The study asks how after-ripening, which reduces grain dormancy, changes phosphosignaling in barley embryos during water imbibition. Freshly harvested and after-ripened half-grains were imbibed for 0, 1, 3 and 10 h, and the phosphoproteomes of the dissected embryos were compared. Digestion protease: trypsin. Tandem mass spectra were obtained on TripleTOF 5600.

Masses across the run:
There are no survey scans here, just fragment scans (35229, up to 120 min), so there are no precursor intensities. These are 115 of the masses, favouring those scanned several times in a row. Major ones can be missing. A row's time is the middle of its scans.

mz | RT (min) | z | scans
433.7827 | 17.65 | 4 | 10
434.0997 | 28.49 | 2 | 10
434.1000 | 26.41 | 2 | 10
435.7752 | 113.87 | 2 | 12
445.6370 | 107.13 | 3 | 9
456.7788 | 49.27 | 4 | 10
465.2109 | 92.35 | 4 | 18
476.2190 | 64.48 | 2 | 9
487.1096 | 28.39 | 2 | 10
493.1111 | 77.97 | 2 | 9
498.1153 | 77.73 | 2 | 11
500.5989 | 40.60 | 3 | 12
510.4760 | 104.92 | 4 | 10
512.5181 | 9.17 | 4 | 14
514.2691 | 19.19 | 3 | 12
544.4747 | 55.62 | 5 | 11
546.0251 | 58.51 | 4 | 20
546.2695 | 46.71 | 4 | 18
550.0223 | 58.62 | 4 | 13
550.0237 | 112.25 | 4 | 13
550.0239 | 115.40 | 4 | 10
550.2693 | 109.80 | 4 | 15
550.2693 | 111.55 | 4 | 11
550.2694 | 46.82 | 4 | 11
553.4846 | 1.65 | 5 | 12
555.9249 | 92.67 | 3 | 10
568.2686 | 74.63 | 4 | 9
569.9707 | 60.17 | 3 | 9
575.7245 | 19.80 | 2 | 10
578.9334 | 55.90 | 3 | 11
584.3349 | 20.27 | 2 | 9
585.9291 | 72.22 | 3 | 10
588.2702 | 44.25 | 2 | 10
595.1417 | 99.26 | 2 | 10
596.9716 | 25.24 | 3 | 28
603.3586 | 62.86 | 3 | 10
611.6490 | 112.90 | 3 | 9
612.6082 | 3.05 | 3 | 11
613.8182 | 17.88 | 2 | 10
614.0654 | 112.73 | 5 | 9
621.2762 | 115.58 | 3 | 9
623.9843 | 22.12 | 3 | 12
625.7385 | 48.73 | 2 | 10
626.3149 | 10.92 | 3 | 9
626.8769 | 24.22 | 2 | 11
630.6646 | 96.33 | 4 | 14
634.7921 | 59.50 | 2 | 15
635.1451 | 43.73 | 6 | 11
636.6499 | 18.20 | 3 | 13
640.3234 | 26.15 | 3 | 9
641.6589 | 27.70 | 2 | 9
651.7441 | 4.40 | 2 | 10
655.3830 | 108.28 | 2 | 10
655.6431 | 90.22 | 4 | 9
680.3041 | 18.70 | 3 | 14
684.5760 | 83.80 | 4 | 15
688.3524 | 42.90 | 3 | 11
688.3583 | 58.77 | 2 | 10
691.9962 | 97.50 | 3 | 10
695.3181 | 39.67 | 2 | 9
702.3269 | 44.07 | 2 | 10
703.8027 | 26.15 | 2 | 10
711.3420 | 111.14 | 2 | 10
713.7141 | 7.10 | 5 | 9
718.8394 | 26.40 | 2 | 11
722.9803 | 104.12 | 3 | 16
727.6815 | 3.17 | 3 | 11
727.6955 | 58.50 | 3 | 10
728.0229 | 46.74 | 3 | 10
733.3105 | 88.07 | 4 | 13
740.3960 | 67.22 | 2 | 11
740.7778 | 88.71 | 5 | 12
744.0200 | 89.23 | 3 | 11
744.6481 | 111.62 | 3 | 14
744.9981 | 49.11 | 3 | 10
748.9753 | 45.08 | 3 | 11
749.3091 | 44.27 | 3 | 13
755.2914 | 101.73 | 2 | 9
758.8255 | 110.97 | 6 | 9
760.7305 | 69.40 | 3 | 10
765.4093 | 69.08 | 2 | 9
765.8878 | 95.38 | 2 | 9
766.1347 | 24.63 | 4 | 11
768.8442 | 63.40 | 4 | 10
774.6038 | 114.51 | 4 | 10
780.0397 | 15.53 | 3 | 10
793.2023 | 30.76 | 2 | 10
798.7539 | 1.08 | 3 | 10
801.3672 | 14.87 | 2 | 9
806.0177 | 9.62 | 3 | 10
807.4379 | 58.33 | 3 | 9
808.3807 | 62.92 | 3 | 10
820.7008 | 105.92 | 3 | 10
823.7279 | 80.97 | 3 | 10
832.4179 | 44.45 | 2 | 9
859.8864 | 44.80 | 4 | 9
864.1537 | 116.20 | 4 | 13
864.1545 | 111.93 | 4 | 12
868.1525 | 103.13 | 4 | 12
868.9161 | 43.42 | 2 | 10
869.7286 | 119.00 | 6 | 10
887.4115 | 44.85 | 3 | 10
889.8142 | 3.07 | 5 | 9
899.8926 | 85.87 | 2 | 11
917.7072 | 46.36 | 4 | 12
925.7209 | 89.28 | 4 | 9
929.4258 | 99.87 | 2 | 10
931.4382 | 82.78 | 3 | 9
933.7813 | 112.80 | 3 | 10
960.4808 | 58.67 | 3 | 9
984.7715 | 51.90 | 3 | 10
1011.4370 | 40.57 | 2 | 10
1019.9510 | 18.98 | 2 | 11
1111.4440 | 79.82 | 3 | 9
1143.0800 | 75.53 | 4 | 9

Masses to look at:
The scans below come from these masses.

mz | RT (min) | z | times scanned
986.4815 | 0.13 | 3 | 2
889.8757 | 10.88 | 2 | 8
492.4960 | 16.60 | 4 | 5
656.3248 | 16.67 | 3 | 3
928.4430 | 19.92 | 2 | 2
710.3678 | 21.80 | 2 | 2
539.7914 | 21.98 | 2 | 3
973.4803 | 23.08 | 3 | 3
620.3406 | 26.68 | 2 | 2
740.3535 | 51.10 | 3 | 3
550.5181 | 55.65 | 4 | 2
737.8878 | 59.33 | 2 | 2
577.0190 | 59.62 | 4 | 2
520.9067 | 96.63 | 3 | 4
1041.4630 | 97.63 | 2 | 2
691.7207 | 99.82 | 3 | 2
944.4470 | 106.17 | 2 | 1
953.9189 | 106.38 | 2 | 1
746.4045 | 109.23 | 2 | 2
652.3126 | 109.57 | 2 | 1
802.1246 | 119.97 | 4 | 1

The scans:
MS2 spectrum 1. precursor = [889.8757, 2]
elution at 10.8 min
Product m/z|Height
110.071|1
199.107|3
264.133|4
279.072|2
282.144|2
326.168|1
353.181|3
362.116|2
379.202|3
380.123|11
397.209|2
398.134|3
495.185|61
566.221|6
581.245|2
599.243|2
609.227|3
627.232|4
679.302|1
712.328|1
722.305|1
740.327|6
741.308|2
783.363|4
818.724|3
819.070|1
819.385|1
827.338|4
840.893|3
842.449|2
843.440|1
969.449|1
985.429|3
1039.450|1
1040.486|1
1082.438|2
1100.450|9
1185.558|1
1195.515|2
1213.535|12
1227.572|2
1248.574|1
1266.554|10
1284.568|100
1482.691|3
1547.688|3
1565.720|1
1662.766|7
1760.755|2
Leading candidate: EDASSHISGTDLAPTT[Phospho]P
Estimated probability: 98%
Assigned peaks:
- imm(H), 110.071
- y2-H3PO4, 199.107
- y2-H2O, 279.072
- y3-H2O, 380.123
- y4-H3PO4, 397.209
- y3, 398.134
- y4, 495.185
- y5, 566.221
- a6, 599.243
- b6-H2O, 609.227
- b6, 627.232
- y6, 679.302
- a7, 712.328
- b7-H2O, 722.305
- b7, 740.327
- b16-H3PO4++, 783.363
- b8, 827.338
- parent-H3PO4++, 840.893
- b10, 985.429
- y10, 1039.450
- b11-H2O, 1082.438
- b11, 1100.450
- b12-H2O, 1195.515
- b12, 1213.535
- b13-H2O, 1266.554
- b13, 1284.568
- b15, 1482.691
- b16-H3PO4, 1565.720

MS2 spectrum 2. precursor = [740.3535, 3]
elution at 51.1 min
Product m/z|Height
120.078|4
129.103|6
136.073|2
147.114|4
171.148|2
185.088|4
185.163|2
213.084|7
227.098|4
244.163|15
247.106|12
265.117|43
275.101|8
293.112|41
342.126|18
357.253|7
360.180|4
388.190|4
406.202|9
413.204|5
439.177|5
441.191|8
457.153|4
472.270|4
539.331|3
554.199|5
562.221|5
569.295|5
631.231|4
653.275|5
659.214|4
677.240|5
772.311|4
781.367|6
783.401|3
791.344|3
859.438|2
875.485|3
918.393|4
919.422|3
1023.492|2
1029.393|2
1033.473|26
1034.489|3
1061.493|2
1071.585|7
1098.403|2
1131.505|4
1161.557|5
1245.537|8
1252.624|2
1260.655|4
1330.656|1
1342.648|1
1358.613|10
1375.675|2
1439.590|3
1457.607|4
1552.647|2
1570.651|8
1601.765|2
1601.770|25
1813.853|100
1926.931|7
Leading candidate: EYIPDPEDVKPEGYDDIPK
Estimated probability: 99%
Assigned peaks:
- y1-H2O, 129.103
- imm(Y), 136.073
- y1, 147.114
- y2, 244.163
- a2, 265.117
- b2-H2O, 275.101
- b2, 293.112
- y3, 357.253
- b3-H2O, 388.190
- b3, 406.202
- DPED internal, 457.153
- y4, 472.270
- y5-H2O, 569.295
- PDPEDV internal, 653.275
- PEGYDD internal, 677.240
- y8-NH3, 919.422
- y9, 1033.473
- y10, 1161.557
- y11, 1260.655
- y12, 1375.675
- y14, 1601.770
- y16, 1813.853
- y17, 1926.931

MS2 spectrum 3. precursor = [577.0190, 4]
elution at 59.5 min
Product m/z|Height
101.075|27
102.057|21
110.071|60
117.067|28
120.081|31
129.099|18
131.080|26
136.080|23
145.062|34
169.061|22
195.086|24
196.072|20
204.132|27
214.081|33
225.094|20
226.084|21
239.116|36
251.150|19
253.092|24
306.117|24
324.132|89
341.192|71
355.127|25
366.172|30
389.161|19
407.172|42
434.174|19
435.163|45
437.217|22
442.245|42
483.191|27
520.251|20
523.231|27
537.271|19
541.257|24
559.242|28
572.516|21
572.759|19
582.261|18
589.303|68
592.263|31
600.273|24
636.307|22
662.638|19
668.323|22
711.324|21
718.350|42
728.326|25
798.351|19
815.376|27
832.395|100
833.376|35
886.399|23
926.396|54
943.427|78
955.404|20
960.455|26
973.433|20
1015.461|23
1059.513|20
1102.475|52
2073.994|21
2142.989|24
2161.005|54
Leading candidate: GSSAQADHIYSEVQNEFTHGK
Estimated probability: 99%
Assigned peaks:
- imm(H), 110.071
- a2, 117.067
- imm(F), 120.081
- b2, 145.062
- HG internal, 195.086
- y2, 204.132
- b3-H2O, 214.081
- HI internal, 251.150
- DH internal, 253.092
- ADH internal, 324.132
- y3, 341.192
- ADHI internal, 437.217
- y4, 442.245
- b11++, 559.242
- parent-H2O++++, 572.516
- parent-NH3++++, 572.759
- y5, 589.303
- y17+++, 668.323
- y12-NH3++, 711.324
- y6, 718.350
- b14-H2O++, 728.326
- y7-NH3, 815.376
- y7, 832.395
- y8-NH3, 943.427
- y8, 960.455
- y9, 1059.513
- y18, 2073.994
- y19-H2O, 2142.989
- y19, 2161.005

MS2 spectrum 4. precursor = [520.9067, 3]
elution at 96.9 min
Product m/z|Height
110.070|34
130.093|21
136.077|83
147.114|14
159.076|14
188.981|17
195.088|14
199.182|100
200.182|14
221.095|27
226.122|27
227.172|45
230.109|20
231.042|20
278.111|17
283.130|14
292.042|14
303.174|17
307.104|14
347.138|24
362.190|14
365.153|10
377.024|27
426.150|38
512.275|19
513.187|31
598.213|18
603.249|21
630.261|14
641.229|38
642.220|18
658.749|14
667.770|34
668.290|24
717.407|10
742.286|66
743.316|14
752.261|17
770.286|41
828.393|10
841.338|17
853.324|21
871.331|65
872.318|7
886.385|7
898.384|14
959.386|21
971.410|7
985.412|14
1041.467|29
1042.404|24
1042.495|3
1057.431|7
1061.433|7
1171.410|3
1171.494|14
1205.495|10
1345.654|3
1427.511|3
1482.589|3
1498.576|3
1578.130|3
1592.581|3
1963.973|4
Leading candidate: IIYGGSVTGASC[Glutathione]K
Estimated probability: 90%
Assigned peaks:
- imm(Y), 136.077
- y1, 147.114
- a2, 199.182
- b2, 227.172
- y3, 642.220
- y11++, 667.770
- y5-H2O, 752.261
- y5, 770.286
- y6-H2O, 853.324
- y6, 871.331
- y8, 1057.431
- y10, 1171.494

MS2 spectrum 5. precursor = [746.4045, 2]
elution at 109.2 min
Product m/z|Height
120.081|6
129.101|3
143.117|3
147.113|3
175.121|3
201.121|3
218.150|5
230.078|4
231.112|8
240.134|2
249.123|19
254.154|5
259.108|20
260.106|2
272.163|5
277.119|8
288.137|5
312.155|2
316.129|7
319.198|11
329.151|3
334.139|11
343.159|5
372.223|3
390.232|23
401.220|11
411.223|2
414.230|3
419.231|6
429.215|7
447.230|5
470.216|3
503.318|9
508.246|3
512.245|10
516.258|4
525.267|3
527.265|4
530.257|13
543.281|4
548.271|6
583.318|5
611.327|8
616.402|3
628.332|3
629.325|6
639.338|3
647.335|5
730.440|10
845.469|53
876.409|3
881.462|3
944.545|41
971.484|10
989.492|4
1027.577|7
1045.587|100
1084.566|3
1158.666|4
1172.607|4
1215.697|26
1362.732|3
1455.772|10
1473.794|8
Leading candidate: EFGLTVDNLIATAK
Estimated probability: 99%
Assigned peaks:
- imm(F), 120.081
- y1-H2O, 129.101
- y1, 147.113
- y2-NH3, 201.121
- y2, 218.150
- DN internal, 230.078
- a2, 249.123
- b2-H2O, 259.108
- b2, 277.119
- b3-H2O, 316.129
- y3, 319.198
- b3, 334.139
- DNL internal, 343.159
- y4-H2O, 372.223
- y4, 390.232
- y8-H2O++, 414.230
- a4, 419.231
- b4-H2O, 429.215
- b4, 447.230
- y5, 503.318
- b5-H2O, 530.257
- b5, 548.271
- y6, 616.402
- b6-H2O, 629.325
- b6, 647.335
- y7, 730.440
- y8, 845.469
- b8, 876.409
- y9, 944.545
- b9-H2O, 971.484
- b9, 989.492
- y10-H2O, 1027.577
- y10, 1045.587
- b10-H2O, 1084.566
- y11, 1158.666
- y12, 1215.697

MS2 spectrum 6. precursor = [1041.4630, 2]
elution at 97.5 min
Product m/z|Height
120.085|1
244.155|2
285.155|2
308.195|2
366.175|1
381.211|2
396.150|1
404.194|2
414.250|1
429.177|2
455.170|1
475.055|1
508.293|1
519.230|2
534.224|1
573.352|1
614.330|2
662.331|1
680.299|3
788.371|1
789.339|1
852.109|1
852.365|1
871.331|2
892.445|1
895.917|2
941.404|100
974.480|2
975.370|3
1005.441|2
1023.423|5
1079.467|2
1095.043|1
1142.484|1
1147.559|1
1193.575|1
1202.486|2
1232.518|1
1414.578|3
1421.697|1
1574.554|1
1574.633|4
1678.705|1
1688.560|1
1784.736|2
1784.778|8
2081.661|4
Leading candidate: SIPPIC[Carbamidomethyl]TC[Carbamidomethyl]MDQVFEC[Carbamidomethyl]PK
Estimated probability: 90%
Assigned peaks:
- IPP internal, 308.195
- y3, 404.194
- y5, 680.299
- y15++, 941.404
- y8-NH3, 1005.441
- y11, 1414.578
- y12, 1574.633
- b14, 1678.705
- y14, 1784.736

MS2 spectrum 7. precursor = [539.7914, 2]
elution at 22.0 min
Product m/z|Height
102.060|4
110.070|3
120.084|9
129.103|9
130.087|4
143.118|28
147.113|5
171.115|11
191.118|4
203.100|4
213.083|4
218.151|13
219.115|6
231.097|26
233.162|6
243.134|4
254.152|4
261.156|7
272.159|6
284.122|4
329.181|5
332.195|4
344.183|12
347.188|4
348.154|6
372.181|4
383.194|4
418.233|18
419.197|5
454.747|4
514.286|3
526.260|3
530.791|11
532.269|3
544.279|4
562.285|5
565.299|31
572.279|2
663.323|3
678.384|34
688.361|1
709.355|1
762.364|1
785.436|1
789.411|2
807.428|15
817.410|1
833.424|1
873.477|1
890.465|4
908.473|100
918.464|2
Leading candidate: AVTEIFAEAK
Estimated probability: 99%
Assigned peaks:
- y1-H2O, 129.103
- y1-NH3, 130.087
- a2, 143.118
- y1, 147.113
- b2, 171.115
- FA-CO internal, 191.118
- y2, 218.151
- FA internal, 219.115
- TE internal, 231.097
- EI internal, 243.134
- b3-H2O, 254.152
- b3, 272.159
- y3-H2O, 329.181
- IFA internal, 332.195
- TEI internal, 344.183
- y3, 347.188
- FAE internal, 348.154
- b4-H2O, 383.194
- y4, 418.233
- y8++, 454.747
- b5, 514.286
- parent-H2O++, 530.791
- y5, 565.299
- y6, 678.384
- y7-H2O, 789.411
- y7, 807.428
- y8-H2O, 890.465
- y8, 908.473

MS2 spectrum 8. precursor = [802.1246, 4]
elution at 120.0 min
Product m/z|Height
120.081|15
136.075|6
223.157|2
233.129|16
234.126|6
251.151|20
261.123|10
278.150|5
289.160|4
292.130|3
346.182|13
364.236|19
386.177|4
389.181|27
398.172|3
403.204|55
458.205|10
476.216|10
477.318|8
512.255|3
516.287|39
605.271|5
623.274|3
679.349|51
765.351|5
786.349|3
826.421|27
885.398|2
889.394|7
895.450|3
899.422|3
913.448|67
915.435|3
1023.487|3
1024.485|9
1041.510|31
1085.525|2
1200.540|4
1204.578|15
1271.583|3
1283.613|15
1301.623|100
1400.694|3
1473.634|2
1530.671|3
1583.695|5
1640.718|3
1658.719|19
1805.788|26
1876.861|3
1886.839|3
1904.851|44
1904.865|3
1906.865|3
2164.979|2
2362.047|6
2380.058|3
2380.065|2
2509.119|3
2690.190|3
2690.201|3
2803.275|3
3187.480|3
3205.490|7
Leading candidate: LHIIC[Glutathione]SIDASDGAGFVPYQSFYLGGGGR
Estimated probability: 90%
Assigned peaks:
- imm(F), 120.081
- imm(Y), 136.075
- a2, 223.157
- PY-CO internal, 233.129
- b2, 251.151
- PY internal, 261.123
- y3, 289.160
- YQ internal, 292.130
- y4, 346.182
- b3, 364.236
- y5-NH3, 386.177
- PYQ internal, 389.181
- SFY internal, 398.172
- y5, 403.204
- PYQS internal, 476.216
- b4, 477.318
- y10-H2O++, 512.255
- y6, 516.287
- y7, 679.349
- PYQSFY internal, 786.349
- y8, 826.421
- b5, 885.398
- y9-H2O, 895.450
- y9, 913.448
- y18-H2O++, 915.435
- y10-H2O, 1023.487
- y10-NH3, 1024.485
- y10, 1041.510
- b7, 1085.525
- b8, 1200.540
- y11, 1204.578
- b9, 1271.583
- y12-H2O, 1283.613
- y12, 1301.623
- y13, 1400.694
- b11, 1473.634
- b12, 1530.671
- b13-H2O, 1583.695
- b14-H2O, 1640.718
- b14, 1658.719
- b15, 1805.788
- a16, 1876.861
- b16-H2O, 1886.839
- b16, 1904.851
- b18, 2164.979
- b20-H2O, 2362.047
- b20, 2380.058
- b21-H2O, 2509.119
- b22, 2690.190
- b23, 2803.275
- parent, 3205.490

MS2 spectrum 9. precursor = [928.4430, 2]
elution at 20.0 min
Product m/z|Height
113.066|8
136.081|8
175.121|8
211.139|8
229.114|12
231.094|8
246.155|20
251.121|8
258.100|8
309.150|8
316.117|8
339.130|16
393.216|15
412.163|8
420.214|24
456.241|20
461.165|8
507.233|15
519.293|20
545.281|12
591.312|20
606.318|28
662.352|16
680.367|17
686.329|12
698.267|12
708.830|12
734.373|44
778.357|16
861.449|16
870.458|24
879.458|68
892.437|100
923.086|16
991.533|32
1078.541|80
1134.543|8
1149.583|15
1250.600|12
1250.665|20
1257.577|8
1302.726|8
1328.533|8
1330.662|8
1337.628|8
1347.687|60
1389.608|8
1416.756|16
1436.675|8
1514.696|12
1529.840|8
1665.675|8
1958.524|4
Leading candidate: EVLS[Phospho]PTASVSAQSVSSAR
Estimated probability: 99%
Assigned peaks:
- y1, 175.121
- b2, 229.114
- y2, 246.155
- y4, 420.214
- PTASV internal, 456.241
- y5, 519.293
- y6, 606.318
- b7-H3PO4, 680.367
- y7, 734.373
- parent-H3PO4++, 879.458
- y9, 892.437
- y10, 991.533
- y11, 1078.541
- y12, 1149.583
- y14-NH3, 1330.662
- y14, 1347.687
- b14, 1436.675
- y15, 1514.696

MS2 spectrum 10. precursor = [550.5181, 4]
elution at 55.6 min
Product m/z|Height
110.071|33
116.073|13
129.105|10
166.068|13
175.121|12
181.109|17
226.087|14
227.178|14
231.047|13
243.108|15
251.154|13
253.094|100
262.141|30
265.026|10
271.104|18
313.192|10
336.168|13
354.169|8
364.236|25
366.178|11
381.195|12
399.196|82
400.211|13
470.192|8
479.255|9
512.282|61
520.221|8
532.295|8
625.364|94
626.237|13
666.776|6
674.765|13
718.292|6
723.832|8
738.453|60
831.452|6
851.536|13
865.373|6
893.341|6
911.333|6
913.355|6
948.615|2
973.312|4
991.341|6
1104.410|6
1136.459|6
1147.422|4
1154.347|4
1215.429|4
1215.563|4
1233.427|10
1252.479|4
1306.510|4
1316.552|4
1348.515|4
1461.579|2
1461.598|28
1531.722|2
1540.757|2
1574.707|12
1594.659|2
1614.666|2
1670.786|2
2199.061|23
Leading candidate: NQKC[Glutathione]ELDDPLILIHDK
Estimated probability: 85%
Assigned peaks:
- imm(H), 110.071
- LI internal, 227.178
- b2, 243.108
- HD internal, 253.094
- y2, 262.141
- y5++, 313.192
- LIH internal, 364.236
- IHD internal, 366.178
- y3-H2O, 381.195
- y3, 399.196
- y4, 512.282
- y5, 625.364
- b8++, 626.237
- b9++, 674.765
- y6, 738.453
- y7, 851.536
- b9, 1348.515
- b10, 1461.598
- b11, 1574.707

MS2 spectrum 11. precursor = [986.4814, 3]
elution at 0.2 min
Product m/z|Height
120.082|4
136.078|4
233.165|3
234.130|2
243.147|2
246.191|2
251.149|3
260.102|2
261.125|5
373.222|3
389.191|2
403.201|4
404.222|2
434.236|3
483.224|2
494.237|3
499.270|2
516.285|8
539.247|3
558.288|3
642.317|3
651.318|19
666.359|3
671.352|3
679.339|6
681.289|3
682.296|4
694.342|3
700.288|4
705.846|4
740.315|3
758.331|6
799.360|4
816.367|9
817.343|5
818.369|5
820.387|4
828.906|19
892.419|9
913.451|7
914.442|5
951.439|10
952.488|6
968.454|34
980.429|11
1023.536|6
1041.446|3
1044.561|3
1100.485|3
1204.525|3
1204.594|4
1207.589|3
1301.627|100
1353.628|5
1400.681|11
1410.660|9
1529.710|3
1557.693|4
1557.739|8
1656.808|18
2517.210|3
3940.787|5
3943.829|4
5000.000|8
Compared with scan 8, this peptide measures about 248.05 Da lighter. Recurring here: scan 8's b2, y5, y6, y7, y9, y11, y12 and y13. Shifted by that mass: scan 8's b8 to 952.488, b9 to 1023.536, b14 to 1410.660, b15 to 1557.739, b16 to 1656.808.
Leading candidate: LHIIC[Carbamidomethyl]SIDASDGAGFVPYQSFYLGGGGR
Estimated probability: 90%
Assigned peaks:
- imm(F), 120.082
- imm(Y), 136.078
- b2, 251.149
- PY internal, 261.125
- y5, 403.201
- y6-NH3, 499.270
- y6, 516.285
- y12-H2O++, 642.317
- y12++, 651.318
- y7, 679.339
- b14++, 705.846
- b16++, 828.906
- y9, 913.451
- b8, 952.488
- b9, 1023.536
- y11, 1204.594
- b11-H2O, 1207.589
- y12, 1301.627
- b13, 1353.628
- y13, 1400.681
- b14, 1410.660
- b15, 1557.739
- b16, 1656.808

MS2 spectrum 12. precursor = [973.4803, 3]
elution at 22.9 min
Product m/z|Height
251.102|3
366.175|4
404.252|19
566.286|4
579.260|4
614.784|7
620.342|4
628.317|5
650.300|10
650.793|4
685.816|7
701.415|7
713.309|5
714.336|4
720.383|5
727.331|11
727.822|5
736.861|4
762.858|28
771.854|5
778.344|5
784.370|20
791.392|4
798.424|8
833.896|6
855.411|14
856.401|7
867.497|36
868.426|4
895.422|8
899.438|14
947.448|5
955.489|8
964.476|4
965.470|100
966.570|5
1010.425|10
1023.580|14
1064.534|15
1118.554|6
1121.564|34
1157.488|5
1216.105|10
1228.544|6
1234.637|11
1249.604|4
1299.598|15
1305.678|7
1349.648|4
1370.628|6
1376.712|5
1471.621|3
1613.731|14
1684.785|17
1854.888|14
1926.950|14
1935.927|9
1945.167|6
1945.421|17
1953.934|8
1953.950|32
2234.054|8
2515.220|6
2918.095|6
Leading candidate: HVAEEETVDFAAATAAALGVPS[Phospho]PTVSLGK
Estimated probability: 98%
Assigned peaks:
- y4, 404.252
- b10++, 579.260
- b11++, 614.784
- b12++, 650.300
- b13++, 685.816
- y7, 701.415
- b14-H2O++, 727.331
- b15-H2O++, 762.858
- b15++, 771.854
- b7-H2O, 778.344
- b17-H2O++, 833.896
- y9-H3PO4, 867.497
- y8, 868.426
- b8, 895.422
- b18++, 899.438
- y9-H2O, 947.448
- y9, 965.470
- y10-H3PO4, 966.570
- b9, 1010.425
- y11-H3PO4, 1023.580
- y10, 1064.534
- y11, 1121.564
- b10, 1157.488
- b11, 1228.544
- y12, 1234.637
- b12, 1299.598
- y13, 1305.678
- b13, 1370.628
- y14, 1376.712
- b16, 1613.731
- b17, 1684.785
- b19, 1854.888
- b20-H2O, 1935.927
- b20, 1953.950
- b25, 2515.220

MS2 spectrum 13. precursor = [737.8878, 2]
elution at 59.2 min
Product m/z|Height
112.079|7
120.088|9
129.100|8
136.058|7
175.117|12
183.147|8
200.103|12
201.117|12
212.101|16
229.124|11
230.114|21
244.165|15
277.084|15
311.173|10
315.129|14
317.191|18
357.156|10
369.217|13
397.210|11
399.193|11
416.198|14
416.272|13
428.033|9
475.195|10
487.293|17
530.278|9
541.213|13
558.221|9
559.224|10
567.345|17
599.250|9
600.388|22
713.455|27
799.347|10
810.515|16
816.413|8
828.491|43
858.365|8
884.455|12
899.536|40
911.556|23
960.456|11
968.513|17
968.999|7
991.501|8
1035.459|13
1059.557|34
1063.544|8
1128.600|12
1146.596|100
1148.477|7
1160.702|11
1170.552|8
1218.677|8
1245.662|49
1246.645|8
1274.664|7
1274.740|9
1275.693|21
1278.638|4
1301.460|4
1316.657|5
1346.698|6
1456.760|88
Leading candidate: QTVSC[Carbamidomethyl]ADILAVAAR
Estimated probability: 99%
Assigned peaks:
- y1, 175.117
- b2-H2O, 212.101
- b2, 230.114
- b3-H2O, 311.173
- y3, 317.191
- b4-NH3, 399.193
- y5, 487.293
- y10++, 530.278
- b5-NH3, 559.224
- y6, 600.388
- y7, 713.455
- y8, 828.491
- b8-NH3, 858.365
- y9, 899.536
- y10, 1059.557
- y11-H2O, 1128.600
- y11, 1146.596
- y12, 1245.662
- y13, 1346.698

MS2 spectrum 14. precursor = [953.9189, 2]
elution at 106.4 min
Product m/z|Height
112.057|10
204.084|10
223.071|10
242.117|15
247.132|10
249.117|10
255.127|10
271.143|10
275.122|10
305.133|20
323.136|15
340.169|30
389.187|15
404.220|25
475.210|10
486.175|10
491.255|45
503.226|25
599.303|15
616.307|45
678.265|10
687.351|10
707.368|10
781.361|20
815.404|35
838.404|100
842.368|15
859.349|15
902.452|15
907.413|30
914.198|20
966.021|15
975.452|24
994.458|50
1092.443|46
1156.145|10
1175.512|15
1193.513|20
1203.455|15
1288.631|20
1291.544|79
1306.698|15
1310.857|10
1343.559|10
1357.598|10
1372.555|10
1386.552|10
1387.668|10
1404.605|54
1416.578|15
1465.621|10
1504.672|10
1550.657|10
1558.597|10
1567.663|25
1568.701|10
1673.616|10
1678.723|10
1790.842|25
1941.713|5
Leading candidate: NPQYIAQSS[Phospho]PSYSQTR
Estimated probability: 98%
Assigned peaks:
- b3-NH3, 323.136
- y3, 404.220
- y4, 491.255
- b4, 503.226
- b5, 616.307
- b6, 687.351
- b7, 815.404
- y7, 838.404
- b8, 902.452
- y8-H3PO4, 907.413
- y9-H3PO4, 994.458
- y9, 1092.443
- y10-NH3, 1203.455
- y11, 1291.544
- y12, 1404.605
- b12, 1416.578
- y13-NH3, 1550.657
- y13, 1567.663
- y14-NH3, 1678.723

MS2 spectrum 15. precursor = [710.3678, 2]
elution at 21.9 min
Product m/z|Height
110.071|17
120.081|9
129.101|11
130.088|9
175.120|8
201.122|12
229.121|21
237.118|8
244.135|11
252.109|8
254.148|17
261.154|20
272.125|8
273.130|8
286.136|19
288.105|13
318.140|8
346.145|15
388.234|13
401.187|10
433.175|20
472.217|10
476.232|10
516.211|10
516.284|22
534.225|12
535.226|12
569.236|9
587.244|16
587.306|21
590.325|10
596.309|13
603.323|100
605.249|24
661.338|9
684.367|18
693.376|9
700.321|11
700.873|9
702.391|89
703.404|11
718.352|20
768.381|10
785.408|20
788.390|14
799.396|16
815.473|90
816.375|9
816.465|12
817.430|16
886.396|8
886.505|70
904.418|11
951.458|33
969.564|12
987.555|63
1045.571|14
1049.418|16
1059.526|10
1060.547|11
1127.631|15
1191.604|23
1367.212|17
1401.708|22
Leading candidate: DLGM[Oxidation]TALVSQVNR
Estimated probability: 99%
Assigned peaks:
- y1, 175.120
- a2, 201.122
- b2, 229.121
- b3, 286.136
- y3, 388.234
- b4, 433.175
- b5-H2O, 516.211
- y4, 516.284
- b5, 534.225
- b6-H2O, 587.244
- y11-H2O++, 587.306
- y11++, 596.309
- y5, 603.323
- b6, 605.249
- y6-H2O, 684.367
- b7-H2O, 700.321
- y6, 702.391
- b7, 718.352
- b8-H2O, 799.396
- y7, 815.473
- y8, 886.505
- y9-H2O, 969.564
- y9, 987.555
- y11, 1191.604

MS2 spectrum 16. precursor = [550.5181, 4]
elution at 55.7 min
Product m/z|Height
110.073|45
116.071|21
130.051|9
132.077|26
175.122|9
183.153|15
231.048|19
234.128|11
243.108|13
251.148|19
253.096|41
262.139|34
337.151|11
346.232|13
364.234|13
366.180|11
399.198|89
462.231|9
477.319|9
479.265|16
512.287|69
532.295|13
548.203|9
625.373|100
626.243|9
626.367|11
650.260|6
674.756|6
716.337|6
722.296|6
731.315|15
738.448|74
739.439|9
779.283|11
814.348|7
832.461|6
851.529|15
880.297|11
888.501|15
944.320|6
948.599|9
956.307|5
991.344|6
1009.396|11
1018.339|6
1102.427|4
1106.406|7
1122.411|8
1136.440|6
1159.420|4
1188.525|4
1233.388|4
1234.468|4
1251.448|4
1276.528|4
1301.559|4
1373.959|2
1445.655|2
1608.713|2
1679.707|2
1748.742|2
Same precursor as scan 10 and at about the same time. Recurring here: that scan's b8++, b9++, y2, y3, y4, y5, y6 and y7.
Leading candidate: NQKC[Glutathione]ELDDPLILIHDK
Estimated probability: 85%
Assigned peaks:
- imm(H), 110.073
- b2, 243.108
- y2, 262.139
- LIH internal, 364.234
- IHD internal, 366.180
- y3, 399.198
- ILIH internal, 477.319
- y4, 512.287
- y5, 625.373
- b8++, 626.243
- b9++, 674.756
- b10-H2O++, 722.296
- b10++, 731.315
- y6, 738.448
- b4, 779.283
- y7, 851.529
- y8, 948.599
- b7, 1136.440
- b8, 1251.448

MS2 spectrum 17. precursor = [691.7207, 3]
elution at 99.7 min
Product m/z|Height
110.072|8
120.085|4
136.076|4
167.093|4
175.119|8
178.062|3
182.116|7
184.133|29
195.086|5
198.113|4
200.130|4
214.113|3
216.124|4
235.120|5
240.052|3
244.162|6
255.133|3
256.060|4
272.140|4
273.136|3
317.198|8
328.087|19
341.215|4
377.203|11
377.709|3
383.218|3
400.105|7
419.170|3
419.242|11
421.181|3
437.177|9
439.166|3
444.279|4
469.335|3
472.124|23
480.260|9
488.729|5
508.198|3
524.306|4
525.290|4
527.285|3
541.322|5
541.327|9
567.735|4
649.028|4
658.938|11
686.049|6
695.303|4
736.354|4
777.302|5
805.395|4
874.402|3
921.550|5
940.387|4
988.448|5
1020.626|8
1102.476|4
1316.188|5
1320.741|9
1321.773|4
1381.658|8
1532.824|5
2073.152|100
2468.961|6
Leading candidate: RIRDPDYHVALRPHLSK
Estimated probability: 90%
Assigned peaks:
- imm(H), 110.072
- imm(Y), 136.076
- b6++, 377.203
- b4, 541.322
- parent-NH3+++, 686.049
- y8, 921.550
- y9, 1020.626
- y11, 1320.741
- y13, 1532.824

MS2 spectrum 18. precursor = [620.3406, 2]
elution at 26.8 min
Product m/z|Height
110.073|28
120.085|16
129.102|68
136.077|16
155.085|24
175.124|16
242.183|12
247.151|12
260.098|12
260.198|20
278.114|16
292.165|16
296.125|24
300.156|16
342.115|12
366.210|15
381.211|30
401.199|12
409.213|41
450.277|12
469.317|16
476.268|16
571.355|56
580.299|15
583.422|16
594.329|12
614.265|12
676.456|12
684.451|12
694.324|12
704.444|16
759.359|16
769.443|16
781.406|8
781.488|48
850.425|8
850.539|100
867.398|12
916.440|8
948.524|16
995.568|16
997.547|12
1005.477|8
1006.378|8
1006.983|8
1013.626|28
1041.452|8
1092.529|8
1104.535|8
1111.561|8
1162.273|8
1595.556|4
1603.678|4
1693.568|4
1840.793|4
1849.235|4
Leading candidate: KYPST[Phospho]PIILK
Estimated probability: 70%
Runners-up: KYPS[Phospho]TPIILK [30%]
Assigned peaks, taking the likeliest candidate:
- y1-H2O, 129.102
- imm(Y), 136.077
- y2, 260.198
- b2, 292.165
- parent-H3PO4++, 571.355
- y5, 583.422
- y8-H3PO4, 850.539
- b7, 867.398
- y8, 948.524
- y9, 1111.561

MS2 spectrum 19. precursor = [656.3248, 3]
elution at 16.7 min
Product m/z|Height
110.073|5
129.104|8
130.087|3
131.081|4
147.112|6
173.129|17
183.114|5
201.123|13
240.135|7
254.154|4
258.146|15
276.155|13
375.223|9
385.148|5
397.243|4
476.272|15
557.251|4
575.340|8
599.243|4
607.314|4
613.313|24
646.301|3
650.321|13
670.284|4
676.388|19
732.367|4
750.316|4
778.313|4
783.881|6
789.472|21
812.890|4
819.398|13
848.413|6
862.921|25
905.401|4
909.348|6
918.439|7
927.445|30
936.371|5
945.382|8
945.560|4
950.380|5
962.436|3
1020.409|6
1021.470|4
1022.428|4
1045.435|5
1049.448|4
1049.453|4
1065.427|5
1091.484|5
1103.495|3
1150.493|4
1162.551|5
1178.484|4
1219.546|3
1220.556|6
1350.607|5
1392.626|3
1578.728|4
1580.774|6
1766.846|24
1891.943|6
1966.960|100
Leading candidate: ISAAC[Glutathione]RDGVLTVTVEK
Estimated probability: 85%
Assigned peaks:
- y1-H2O, 129.104
- y1-NH3, 130.087
- y1, 147.112
- a2, 173.129
- b2-H2O, 183.114
- b2, 201.123
- b3-H2O, 254.154
- y2-H2O, 258.146
- y2, 276.155
- y3, 375.223
- y4, 476.272
- y5, 575.340
- b10++, 646.301
- parent-H2O+++, 650.321
- y6, 676.388
- y7, 789.472
- y12++, 812.890
- y13++, 848.413
- y15-H2O++, 918.439
- y15++, 927.445
- y9, 945.560
- a9, 1150.493
- b9, 1178.484
- b11, 1392.626
- y14, 1766.846
- parent, 1966.960

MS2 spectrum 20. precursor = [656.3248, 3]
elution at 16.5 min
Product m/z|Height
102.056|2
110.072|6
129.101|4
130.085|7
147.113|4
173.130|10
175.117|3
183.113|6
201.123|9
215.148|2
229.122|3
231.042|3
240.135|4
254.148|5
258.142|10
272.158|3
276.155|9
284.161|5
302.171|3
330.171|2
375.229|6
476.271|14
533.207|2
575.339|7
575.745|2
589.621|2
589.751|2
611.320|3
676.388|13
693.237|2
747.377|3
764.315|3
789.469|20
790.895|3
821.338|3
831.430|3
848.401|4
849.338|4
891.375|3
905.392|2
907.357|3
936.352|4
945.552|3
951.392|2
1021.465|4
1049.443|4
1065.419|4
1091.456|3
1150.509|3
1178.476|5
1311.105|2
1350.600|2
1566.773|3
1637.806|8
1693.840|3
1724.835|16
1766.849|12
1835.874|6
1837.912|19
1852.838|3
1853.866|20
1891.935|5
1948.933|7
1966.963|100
The same precursor as scan 19 and at about the same time. The peaks in common include scan 19's y3, y4, y5, y6, y7, y9, y13++ and y14.
Leading candidate: ISAAC[Glutathione]RDGVLTVTVEK
Estimated probability: 85%
Assigned peaks:
- imm(E), 102.056
- y1-H2O, 129.101
- y1-NH3, 130.085
- y1, 147.113
- a2, 173.130
- b2-H2O, 183.113
- b2, 201.123
- b3-H2O, 254.148
- y2-H2O, 258.142
- b3, 272.158
- y2, 276.155
- TVT-H2O internal, 284.161
- TVT internal, 302.171
- y3, 375.229
- y4, 476.271
- y5, 575.339
- y14+++, 589.621
- b9++, 589.751
- y6, 676.388
- y7, 789.469
- y13++, 848.401
- y9, 945.552
- b9, 1178.476
- y14, 1766.849
- y15-H2O, 1835.874
- y15, 1853.866
- parent, 1966.963

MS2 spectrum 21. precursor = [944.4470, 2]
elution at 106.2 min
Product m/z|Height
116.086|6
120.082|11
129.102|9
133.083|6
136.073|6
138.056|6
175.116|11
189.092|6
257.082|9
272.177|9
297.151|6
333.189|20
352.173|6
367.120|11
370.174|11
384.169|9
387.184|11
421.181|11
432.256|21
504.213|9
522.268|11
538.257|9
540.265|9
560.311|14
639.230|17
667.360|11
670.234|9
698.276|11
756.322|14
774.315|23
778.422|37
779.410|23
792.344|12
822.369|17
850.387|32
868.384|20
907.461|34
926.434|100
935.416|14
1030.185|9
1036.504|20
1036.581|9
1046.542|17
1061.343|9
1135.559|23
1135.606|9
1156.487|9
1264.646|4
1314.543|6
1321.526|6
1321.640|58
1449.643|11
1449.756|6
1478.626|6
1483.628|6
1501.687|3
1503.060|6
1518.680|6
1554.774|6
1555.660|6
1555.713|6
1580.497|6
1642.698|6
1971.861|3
Leading candidate: FGFSQGEVEEAFQVSAR
Estimated probability: 99%
Assigned peaks:
- imm(F), 120.082
- y1, 175.116
- y3, 333.189
- b4-H2O, 421.181
- y4, 432.256
- y5, 560.311
- y7, 778.422
- y8, 907.461
- y9, 1036.504
- y10, 1135.559
- y12, 1321.640
- b14, 1555.713

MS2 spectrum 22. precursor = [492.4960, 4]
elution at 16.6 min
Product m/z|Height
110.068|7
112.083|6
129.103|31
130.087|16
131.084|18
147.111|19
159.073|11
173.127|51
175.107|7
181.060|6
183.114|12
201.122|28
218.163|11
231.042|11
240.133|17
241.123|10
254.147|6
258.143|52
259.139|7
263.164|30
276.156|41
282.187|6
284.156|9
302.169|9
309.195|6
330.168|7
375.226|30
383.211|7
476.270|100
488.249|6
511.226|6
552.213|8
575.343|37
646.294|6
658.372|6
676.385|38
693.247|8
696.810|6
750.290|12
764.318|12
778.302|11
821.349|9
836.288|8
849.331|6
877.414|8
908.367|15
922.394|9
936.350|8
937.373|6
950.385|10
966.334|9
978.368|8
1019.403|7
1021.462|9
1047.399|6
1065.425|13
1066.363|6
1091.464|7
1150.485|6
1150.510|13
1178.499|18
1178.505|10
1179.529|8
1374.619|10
The same neutral mass as scan 19, in a different charge state and at about the same time. The peaks in common include that scan's b9, b10++, y1, y2, y3, y4, y5 and y6.
Leading candidate: ISAAC[Glutathione]RDGVLTVTVEK
Estimated probability: 80%
Assigned peaks:
- y1-H2O, 129.103
- y1-NH3, 130.087
- y1, 147.111
- a2, 173.127
- b2-H2O, 183.114
- b2, 201.122
- b3-H2O, 254.147
- y2-H2O, 258.143
- y2, 276.156
- TVT internal, 302.169
- TVE internal, 330.168
- y3, 375.226
- y4, 476.270
- y5, 575.343
- b10++, 646.294
- y6-H2O, 658.372
- y6, 676.385
- b11++, 696.810
- b9, 1178.499
- b11-H2O, 1374.619

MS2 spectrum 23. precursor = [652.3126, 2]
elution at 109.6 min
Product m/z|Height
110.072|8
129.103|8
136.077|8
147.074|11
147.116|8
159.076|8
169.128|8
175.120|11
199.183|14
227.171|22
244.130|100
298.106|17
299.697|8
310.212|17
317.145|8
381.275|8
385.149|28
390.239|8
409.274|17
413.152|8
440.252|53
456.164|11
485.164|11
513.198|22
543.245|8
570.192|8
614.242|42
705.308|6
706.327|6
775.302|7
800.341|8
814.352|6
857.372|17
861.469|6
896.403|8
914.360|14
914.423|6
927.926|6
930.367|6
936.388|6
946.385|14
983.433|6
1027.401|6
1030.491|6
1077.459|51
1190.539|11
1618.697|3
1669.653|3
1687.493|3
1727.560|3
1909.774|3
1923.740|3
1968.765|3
Relative to scan 4, the neutral mass is about 257.09 Da lighter. Recurring here: that scan's b2. Moved by the same mass: scan 4's y5 to 513.198, y6 to 614.242, y8 to 800.341.
Leading candidate: IIYGGSVTGASC[Trioxidation]K
Estimated probability: 90%
Assigned peaks:
- y1-H2O, 129.103
- imm(Y), 136.077
- a2, 199.183
- b2, 227.171
- GSV internal, 244.130
- y2, 298.106
- TGAS internal, 317.145
- b3, 390.239
- y5, 513.198
- y6, 614.242
- y8, 800.341
- y9, 857.372
- y11, 1077.459
- y12, 1190.539

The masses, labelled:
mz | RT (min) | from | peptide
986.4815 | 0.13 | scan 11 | LHIIC[Carbamidomethyl]SIDASDGAGFVPYQSFYLGGGGR
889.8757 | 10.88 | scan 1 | EDASSHISGTDLAPTT[Phospho]P
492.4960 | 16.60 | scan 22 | ISAAC[Glutathione]RDGVLTVTVEK (uncertain)
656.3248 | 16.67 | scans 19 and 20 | ISAAC[Glutathione]RDGVLTVTVEK
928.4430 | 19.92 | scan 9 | EVLS[Phospho]PTASVSAQSVSSAR
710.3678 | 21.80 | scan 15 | DLGM[Oxidation]TALVSQVNR
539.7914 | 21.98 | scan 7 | AVTEIFAEAK
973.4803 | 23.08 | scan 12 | HVAEEETVDFAAATAAALGVPS[Phospho]PTVSLGK
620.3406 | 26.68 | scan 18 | KYPST[Phospho]PIILK (site uncertain)
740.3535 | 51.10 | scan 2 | EYIPDPEDVKPEGYDDIPK
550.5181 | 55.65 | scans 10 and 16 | NQKC[Glutathione]ELDDPLILIHDK
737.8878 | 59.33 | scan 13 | QTVSC[Carbamidomethyl]ADILAVAAR
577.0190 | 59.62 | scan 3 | GSSAQADHIYSEVQNEFTHGK
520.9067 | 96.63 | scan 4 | IIYGGSVTGASC[Glutathione]K
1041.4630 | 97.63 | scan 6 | SIPPIC[Carbamidomethyl]TC[Carbamidomethyl]MDQVFEC[Carbamidomethyl]PK
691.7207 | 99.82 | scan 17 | RIRDPDYHVALRPHLSK
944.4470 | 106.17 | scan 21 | FGFSQGEVEEAFQVSAR
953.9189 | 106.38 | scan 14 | NPQYIAQSS[Phospho]PSYSQTR
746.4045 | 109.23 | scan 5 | EFGLTVDNLIATAK
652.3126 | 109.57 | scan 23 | IIYGGSVTGASC[Trioxidation]K
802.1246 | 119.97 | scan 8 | LHIIC[Glutathione]SIDASDGAGFVPYQSFYLGGGGR